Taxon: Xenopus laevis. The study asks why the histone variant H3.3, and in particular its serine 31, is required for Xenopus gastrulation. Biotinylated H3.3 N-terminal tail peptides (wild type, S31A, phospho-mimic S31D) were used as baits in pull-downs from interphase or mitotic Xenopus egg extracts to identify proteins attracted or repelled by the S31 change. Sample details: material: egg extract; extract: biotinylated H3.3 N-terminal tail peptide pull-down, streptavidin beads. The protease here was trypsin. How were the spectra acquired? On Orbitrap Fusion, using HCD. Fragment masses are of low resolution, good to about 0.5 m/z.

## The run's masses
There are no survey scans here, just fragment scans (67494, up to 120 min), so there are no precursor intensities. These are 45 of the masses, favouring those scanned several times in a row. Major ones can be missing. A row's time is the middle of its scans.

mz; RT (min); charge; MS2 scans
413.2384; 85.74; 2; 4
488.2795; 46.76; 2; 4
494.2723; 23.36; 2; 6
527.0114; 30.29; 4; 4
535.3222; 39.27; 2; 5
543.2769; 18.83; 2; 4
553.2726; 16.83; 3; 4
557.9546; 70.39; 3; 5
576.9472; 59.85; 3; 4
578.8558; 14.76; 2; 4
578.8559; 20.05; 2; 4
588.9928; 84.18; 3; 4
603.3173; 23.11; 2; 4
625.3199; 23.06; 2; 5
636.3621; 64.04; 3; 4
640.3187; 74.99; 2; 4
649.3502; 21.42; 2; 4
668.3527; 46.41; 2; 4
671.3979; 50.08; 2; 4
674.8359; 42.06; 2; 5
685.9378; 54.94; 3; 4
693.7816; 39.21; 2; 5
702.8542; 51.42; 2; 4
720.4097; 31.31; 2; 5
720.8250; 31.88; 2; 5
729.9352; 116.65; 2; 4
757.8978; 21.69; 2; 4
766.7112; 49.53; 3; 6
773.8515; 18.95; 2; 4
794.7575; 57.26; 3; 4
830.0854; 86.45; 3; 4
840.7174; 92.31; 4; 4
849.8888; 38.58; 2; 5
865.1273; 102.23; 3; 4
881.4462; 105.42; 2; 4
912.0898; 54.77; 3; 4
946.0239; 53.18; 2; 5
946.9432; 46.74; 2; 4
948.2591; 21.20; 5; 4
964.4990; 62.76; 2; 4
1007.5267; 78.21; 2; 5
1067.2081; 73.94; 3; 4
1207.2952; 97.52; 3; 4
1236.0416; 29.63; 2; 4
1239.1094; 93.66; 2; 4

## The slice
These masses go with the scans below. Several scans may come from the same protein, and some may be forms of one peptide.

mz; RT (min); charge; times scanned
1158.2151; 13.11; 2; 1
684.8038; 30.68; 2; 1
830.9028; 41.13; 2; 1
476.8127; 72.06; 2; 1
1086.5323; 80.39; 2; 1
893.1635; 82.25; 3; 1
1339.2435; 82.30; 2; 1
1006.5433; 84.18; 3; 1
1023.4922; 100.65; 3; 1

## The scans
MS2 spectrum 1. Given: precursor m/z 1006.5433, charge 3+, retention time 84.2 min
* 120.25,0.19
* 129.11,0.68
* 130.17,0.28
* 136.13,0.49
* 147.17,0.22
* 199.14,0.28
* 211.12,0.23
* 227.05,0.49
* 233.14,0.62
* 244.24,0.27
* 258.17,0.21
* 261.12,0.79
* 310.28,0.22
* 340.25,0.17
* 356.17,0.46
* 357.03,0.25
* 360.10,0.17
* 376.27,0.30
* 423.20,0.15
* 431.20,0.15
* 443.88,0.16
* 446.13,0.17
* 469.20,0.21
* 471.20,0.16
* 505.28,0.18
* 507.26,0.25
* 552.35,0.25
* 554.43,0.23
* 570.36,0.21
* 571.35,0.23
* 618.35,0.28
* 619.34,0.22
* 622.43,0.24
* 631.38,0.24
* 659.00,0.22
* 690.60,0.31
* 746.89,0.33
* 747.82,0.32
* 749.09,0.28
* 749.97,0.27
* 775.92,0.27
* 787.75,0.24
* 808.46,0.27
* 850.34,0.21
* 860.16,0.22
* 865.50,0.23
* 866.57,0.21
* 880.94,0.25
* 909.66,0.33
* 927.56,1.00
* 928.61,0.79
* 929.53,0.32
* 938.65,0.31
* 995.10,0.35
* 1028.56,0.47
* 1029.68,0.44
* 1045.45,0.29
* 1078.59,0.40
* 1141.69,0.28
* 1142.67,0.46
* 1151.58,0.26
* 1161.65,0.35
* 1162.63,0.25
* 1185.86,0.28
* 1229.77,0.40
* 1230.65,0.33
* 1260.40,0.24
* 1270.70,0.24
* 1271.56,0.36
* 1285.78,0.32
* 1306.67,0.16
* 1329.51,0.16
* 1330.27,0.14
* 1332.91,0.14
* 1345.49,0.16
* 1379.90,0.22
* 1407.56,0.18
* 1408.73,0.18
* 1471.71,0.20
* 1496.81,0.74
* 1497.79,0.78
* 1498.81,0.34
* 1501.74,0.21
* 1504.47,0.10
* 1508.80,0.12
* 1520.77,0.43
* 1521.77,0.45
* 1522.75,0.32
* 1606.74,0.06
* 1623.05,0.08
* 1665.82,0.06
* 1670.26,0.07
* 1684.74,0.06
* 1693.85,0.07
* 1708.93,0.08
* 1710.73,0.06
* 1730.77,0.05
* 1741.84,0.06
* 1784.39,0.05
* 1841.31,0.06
ID: LFVAQHESYKGFLPEELTPLVLETQK isolated at M+1
How sure: high, 99%
Other contenders: none found
Source protein: Electron transfer flavoprotein subunit alpha (etfa.S, Q4QR22)
Labelled peaks: 129.11 y1-H2O, 136.13 imm(Y), 147.17 y1, 233.14 a2, 258.17 y2-NH3, 261.12 b2, 360.10 b3, 376.27 y3, 431.20 b4, 505.28 y4, 571.35 y10++, 618.35 y5, 749.09 y13++, 808.46 b7-NH3, 927.56 y8, 938.65 b16++, 995.10 b17++, 1028.56 y9, 1045.45 b18++, 1141.69 y10, 1229.77 y21++, 1270.70 y11, 1329.51 y23++, 1407.56 b12, 1408.73 b12 isotope, 1496.81 y13, 1497.79 y13 isotope, 1520.77 b13, 1521.77 b13 isotope

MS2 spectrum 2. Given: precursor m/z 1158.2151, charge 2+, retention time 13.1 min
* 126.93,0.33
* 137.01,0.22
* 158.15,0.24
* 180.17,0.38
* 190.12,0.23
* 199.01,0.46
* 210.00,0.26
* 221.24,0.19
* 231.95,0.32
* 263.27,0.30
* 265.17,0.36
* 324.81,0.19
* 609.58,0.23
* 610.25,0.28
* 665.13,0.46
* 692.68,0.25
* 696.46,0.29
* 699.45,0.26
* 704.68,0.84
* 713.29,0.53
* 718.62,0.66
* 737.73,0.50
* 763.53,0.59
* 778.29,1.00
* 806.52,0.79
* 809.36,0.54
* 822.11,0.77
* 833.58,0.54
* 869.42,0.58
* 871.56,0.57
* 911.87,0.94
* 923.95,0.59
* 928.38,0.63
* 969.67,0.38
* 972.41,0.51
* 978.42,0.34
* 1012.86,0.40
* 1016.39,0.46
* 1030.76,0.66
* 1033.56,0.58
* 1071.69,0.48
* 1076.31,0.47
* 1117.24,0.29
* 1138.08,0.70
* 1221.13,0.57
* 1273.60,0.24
ID: no confident match

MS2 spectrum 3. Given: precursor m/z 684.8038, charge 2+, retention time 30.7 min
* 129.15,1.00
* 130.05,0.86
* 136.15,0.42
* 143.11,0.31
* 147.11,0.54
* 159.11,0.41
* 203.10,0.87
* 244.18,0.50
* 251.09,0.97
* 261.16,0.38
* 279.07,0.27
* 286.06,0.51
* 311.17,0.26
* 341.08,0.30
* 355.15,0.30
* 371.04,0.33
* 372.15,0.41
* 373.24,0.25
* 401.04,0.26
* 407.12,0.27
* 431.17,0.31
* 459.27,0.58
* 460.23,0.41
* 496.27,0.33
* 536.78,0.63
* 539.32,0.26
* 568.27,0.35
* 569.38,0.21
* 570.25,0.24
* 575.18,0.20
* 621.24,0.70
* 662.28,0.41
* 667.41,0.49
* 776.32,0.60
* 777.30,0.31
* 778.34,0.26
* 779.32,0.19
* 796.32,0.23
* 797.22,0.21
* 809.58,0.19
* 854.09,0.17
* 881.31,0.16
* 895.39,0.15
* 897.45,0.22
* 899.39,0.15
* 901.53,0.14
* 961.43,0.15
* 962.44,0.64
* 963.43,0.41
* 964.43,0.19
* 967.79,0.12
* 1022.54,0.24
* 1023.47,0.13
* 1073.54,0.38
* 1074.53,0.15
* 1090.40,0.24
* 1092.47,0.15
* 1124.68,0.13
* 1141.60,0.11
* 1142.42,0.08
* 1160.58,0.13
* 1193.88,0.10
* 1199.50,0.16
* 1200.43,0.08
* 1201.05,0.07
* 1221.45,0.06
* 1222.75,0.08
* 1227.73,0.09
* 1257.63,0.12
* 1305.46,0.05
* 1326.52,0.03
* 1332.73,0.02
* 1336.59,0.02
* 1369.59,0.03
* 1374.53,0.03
ID: FMQWNSDAQNK
How sure: high, 99%
Other contenders: none found
Source protein: Condensin complex subunit 2 (ncaph.L, Q7T0P8)
Labelled peaks: 129.15 y1-H2O, 147.11 y1, 159.11 imm(W), 251.09 a2, 261.16 y2, 279.07 b2, 407.12 b3, 575.18 y5 or b4-H2O, 662.28 y6, 776.32 y7, 777.30 y7 isotope, 881.31 a7, 962.44 y8, 963.43 y8 isotope, 1090.40 y9 or b9-H2O, 1221.45 y10

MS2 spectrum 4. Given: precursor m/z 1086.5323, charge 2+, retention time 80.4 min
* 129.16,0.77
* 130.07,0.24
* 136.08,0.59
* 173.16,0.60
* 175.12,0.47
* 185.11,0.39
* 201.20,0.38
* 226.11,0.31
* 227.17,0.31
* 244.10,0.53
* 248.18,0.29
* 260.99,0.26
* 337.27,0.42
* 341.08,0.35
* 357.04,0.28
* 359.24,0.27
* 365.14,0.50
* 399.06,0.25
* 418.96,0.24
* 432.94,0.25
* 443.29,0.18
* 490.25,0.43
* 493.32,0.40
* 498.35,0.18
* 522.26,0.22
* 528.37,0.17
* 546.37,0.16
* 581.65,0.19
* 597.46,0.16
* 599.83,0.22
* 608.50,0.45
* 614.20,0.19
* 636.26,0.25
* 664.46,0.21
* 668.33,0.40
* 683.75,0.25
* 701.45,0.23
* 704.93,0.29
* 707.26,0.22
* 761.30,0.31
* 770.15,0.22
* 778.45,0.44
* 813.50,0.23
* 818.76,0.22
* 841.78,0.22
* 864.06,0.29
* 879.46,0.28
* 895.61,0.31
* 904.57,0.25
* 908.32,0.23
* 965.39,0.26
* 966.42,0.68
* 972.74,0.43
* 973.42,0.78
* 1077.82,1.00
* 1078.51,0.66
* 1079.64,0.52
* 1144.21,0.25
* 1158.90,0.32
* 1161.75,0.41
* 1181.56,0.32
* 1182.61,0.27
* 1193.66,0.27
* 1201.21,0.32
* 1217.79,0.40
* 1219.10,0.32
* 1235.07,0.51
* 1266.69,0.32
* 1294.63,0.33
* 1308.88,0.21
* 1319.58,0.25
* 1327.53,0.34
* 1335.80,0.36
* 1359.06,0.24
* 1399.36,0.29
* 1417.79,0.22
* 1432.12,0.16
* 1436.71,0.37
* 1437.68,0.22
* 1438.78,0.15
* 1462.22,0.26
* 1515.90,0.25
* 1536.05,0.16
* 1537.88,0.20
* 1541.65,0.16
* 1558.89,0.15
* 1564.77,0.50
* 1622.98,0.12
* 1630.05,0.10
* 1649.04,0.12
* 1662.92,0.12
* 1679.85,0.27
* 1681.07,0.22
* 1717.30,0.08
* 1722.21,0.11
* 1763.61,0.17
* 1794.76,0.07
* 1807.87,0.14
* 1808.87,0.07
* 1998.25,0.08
ID: VGAHQDGAGNWLSTAANFLSR
How sure: high, 99%
Other contenders: none found
Source protein: Armadillo repeat-containing protein 1 (armc1.L, A0A1L8FZ74)
Labelled peaks: 129.16 a2, 175.12 y1, 244.10 y2-H2O, 365.14 b4, 493.32 b5, 522.26 y4, 636.26 y5, 707.26 y6, 778.45 y7, 879.46 y8, 904.57 y17++, 966.42 y9, 973.42 y18++, 1077.82 precursor-H2O++, 1078.51 precursor-NH3++, 1079.64 y10, 1436.71 y13, 1437.68 y13 isotope, 1564.77 y15, 1679.85 y16, 1807.87 y17, 1808.87 y17 isotope

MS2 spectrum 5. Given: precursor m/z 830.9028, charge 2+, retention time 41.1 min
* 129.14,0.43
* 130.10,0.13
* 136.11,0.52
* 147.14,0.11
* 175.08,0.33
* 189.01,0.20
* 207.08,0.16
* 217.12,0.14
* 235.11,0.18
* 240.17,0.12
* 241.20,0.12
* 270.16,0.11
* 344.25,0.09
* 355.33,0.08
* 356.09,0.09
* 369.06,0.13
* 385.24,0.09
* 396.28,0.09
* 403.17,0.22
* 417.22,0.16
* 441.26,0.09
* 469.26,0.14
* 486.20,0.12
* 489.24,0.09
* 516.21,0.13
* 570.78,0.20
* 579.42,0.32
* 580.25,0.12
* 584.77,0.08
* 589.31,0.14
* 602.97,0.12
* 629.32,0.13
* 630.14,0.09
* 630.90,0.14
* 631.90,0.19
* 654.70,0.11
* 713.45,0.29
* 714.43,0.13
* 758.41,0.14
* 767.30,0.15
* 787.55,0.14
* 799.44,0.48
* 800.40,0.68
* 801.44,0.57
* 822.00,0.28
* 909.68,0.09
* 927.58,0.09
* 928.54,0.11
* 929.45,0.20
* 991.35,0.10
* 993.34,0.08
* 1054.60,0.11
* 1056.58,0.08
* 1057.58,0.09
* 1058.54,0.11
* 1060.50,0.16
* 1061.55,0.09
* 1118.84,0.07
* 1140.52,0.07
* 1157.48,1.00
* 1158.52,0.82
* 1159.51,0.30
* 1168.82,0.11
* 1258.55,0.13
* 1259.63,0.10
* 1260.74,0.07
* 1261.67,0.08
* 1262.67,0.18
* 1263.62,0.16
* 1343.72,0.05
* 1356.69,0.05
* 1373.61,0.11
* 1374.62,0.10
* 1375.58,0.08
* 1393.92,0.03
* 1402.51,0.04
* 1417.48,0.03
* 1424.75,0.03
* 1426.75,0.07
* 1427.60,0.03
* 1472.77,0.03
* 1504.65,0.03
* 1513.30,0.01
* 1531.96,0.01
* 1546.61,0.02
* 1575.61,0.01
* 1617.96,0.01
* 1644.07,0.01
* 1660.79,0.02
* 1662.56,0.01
ID: TSVDTPGNMELVQNR
How sure: high, 99%
Other contenders: none found
Source protein: Lon protease homolog 2, peroxisomal (lonp2, Q2TAF8)
Labelled peaks: 175.08 y1, 189.01 b2, 270.16 b3-H2O, 385.24 b4-H2O, 403.17 b4, 417.22 y3, 486.20 b5-H2O, 516.21 y4, 579.42 y10++, 629.32 y5, 758.41 y6, 822.00 precursor-H2O++, 1060.50 y9, 1061.55 y9 isotope, 1140.52 y10-NH3, 1157.48 y10, 1158.52 y10 isotope, 1258.55 y11, 1259.63 y11 isotope, 1356.69 y12-NH3, 1373.61 y12, 1374.62 y12 isotope, 1472.77 y13

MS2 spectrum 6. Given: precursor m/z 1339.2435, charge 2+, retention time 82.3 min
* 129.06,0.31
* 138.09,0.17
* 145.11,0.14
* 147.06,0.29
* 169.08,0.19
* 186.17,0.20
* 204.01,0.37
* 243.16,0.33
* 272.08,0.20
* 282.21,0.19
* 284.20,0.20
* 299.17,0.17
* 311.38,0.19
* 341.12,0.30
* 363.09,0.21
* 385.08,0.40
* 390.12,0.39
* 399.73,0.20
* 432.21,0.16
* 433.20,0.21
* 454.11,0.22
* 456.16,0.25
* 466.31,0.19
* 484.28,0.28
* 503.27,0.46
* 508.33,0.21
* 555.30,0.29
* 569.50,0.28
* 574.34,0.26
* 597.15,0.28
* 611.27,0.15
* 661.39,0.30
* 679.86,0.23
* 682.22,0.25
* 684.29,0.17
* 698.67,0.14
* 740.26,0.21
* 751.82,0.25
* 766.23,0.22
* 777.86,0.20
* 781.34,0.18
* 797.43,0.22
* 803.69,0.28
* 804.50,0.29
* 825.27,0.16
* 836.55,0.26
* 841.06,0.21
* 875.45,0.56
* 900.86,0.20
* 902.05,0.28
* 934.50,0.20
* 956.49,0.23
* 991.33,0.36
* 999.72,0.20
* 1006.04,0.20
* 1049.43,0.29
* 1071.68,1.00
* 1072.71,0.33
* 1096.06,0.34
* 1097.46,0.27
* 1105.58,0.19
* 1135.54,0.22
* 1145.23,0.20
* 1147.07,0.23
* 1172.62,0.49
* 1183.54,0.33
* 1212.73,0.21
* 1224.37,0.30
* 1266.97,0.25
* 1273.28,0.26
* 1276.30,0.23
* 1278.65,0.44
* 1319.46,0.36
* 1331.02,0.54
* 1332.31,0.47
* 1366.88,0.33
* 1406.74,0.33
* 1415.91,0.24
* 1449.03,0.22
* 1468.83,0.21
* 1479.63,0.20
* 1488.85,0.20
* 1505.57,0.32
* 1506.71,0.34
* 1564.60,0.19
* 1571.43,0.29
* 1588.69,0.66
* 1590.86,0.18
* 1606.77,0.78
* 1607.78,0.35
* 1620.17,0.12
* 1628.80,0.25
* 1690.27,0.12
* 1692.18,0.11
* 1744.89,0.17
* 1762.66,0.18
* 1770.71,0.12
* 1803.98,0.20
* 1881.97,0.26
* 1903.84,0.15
ID: LSALVIAEHDTQQVTPVTLSAITAAK
How sure: high, 99%
Other contenders: none found
Source protein: Electron transfer flavoprotein subunit alpha (etfa.S, Q4QR22)
Labelled peaks: 129.06 y1-H2O, 147.06 y1, 272.08 b3, 385.08 b4, 390.12 y4, 456.16 a5, 466.31 b5-H2O, 484.28 b5, 503.27 y5, 574.34 y6, 597.15 b6, 661.39 y7, 797.43 b8, 875.45 y9, 902.05 b17++, 934.50 b9, 956.49 y10-H2O, 1049.43 b10, 1071.68 y11, 1072.71 y11 isotope, 1097.46 y21++, 1147.07 y22++, 1172.62 y12, 1278.65 b12, 1331.02 precursor-NH3++, 1406.74 b13, 1488.85 b14-NH3, 1505.57 b14, 1506.71 b14 isotope, 1588.69 b15-H2O, 1606.77 b15, 1607.78 b15 isotope, 1628.80 y16, 1903.84 b18

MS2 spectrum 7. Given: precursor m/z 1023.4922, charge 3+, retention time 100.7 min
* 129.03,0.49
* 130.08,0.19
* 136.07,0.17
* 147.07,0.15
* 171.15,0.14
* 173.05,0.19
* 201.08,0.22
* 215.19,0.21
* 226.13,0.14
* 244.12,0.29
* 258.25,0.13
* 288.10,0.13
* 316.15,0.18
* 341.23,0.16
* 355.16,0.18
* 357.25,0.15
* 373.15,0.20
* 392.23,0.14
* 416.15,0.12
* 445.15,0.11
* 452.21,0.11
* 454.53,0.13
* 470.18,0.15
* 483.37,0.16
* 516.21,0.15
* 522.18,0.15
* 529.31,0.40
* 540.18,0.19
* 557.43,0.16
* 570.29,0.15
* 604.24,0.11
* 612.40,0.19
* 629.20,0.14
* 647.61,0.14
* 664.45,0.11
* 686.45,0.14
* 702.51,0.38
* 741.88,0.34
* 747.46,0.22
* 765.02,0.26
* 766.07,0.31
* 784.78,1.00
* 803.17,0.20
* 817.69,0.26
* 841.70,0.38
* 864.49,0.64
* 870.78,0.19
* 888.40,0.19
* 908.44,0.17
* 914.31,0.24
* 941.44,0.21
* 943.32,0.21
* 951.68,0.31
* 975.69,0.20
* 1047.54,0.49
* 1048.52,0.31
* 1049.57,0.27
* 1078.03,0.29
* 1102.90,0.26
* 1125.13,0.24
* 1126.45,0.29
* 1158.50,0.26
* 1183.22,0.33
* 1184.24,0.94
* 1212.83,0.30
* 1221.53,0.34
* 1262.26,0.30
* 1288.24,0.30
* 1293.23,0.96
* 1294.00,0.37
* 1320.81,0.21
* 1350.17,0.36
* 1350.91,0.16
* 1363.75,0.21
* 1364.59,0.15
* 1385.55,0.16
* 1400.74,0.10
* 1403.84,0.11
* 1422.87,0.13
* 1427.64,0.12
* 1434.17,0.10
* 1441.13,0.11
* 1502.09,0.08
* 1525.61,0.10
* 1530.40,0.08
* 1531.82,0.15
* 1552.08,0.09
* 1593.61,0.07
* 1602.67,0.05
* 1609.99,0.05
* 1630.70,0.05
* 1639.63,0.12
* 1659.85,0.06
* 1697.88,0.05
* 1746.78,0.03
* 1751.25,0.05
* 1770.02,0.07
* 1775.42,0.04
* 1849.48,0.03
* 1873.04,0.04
ID: unknown

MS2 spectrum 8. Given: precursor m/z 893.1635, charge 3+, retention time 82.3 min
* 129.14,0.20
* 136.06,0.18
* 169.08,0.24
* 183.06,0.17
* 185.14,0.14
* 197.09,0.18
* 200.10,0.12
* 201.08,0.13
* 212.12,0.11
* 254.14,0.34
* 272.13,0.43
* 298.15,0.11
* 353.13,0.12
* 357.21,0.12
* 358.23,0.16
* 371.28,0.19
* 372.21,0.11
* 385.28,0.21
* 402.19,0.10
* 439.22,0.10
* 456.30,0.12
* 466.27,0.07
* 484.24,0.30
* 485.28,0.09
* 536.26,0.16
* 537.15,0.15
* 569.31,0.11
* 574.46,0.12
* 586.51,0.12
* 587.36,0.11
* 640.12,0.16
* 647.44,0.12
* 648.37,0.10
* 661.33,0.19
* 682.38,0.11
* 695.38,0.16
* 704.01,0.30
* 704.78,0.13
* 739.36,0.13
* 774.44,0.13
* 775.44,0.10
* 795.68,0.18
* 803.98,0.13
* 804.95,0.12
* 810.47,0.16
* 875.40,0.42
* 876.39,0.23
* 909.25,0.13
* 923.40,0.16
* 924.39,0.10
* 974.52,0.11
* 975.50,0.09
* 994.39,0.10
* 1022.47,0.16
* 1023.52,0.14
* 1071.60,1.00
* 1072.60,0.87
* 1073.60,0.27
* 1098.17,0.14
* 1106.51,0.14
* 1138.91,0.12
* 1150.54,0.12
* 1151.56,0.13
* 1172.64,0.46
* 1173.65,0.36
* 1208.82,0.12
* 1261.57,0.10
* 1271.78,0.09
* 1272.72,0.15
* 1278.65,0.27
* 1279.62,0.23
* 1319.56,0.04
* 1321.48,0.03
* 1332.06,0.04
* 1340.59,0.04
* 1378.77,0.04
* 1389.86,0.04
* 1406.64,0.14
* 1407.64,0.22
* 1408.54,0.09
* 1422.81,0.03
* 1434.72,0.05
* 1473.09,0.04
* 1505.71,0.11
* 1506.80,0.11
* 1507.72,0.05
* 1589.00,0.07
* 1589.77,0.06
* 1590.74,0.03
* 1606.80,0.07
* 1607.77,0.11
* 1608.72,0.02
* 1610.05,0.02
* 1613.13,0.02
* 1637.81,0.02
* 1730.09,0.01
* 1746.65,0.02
The same neutral mass as scan 6, at another charge and at about the same time. Shared peaks include scan 6's b13, b14, b15, y6, y7, y9, y11 and y12.
ID: LSALVIAEHDTQQVTPVTLSAITAAK
How sure: high, 99%
Other contenders: none found
Source protein: Electron transfer flavoprotein subunit alpha (etfa.S, Q4QR22)
Labelled peaks: 183.06 b2-H2O, 200.10 y2-H2O, 201.08 b2, 254.14 b3-H2O, 272.13 b3, 357.21 a4, 385.28 b4, 456.30 a5, 466.27 b5-H2O, 484.24 b5, 536.26 y11++, 574.46 y6, 661.33 y7, 704.01 b13++, 774.44 y8, 803.98 b15++, 875.40 y9, 876.39 y9 isotope, 974.52 y10, 1071.60 y11, 1150.54 b11, 1172.64 y12, 1173.65 y12 isotope, 1261.57 b12-NH3, 1271.78 y13, 1278.65 b12, 1279.62 b12 isotope, 1406.64 b13, 1505.71 b14, 1506.80 b14 isotope, 1606.80 b15

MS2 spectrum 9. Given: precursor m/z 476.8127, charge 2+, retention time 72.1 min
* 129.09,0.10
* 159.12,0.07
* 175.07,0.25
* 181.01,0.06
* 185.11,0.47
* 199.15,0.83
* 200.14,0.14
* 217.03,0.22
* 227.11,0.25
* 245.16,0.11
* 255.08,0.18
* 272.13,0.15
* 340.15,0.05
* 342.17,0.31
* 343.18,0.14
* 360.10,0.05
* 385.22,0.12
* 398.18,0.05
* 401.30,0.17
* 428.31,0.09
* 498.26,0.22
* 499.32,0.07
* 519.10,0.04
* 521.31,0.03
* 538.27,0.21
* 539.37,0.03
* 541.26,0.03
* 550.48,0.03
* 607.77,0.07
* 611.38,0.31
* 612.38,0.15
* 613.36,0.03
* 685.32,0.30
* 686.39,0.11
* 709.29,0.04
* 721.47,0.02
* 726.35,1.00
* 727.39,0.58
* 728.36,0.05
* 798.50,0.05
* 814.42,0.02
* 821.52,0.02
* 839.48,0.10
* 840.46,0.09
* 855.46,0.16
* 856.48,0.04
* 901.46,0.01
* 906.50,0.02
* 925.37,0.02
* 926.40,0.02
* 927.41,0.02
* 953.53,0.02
ID: LIDLIIPR
How sure: high, 98%
Other contenders: none found
Source protein: Delta-1-pyrroline-5-carboxylate synthase (aldh18a1.L, A0A8J1L4D8)
Labelled peaks: 175.07 y1, 199.15 a2, 227.11 b2, 255.08 y2-NH3, 272.13 y2, 342.17 b3, 385.22 y3, 498.26 y4, 499.32 y4 isotope, 611.38 y5, 612.38 y5 isotope, 709.29 y6-NH3, 726.35 y6, 727.39 y6 isotope, 821.52 y7-H2O, 839.48 y7

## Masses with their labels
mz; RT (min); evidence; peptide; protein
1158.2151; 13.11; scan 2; no label; -
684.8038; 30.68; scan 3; FMQWNSDAQNK; ncaph.L
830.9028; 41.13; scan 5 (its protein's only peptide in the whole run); TSVDTPGNMELVQNR; lonp2 (rests on one peptide)
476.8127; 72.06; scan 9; LIDLIIPR; aldh18a1.L
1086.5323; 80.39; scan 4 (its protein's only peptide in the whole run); VGAHQDGAGNWLSTAANFLSR; armc1.L (rests on one peptide)
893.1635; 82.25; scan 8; LSALVIAEHDTQQVTPVTLSAITAAK; etfa.S
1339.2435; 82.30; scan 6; LSALVIAEHDTQQVTPVTLSAITAAK; etfa.S
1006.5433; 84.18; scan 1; LFVAQHESYKGFLPEELTPLVLETQK isolated at M+1; etfa.S
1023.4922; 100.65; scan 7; no label; -

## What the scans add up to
- Scans 1, 6 and 8: 2 peptides of Electron transfer flavoprotein subunit alpha (etfa.S, Q4QR22). These scans cover residues 20-45 and 76-101 of its 333 residues.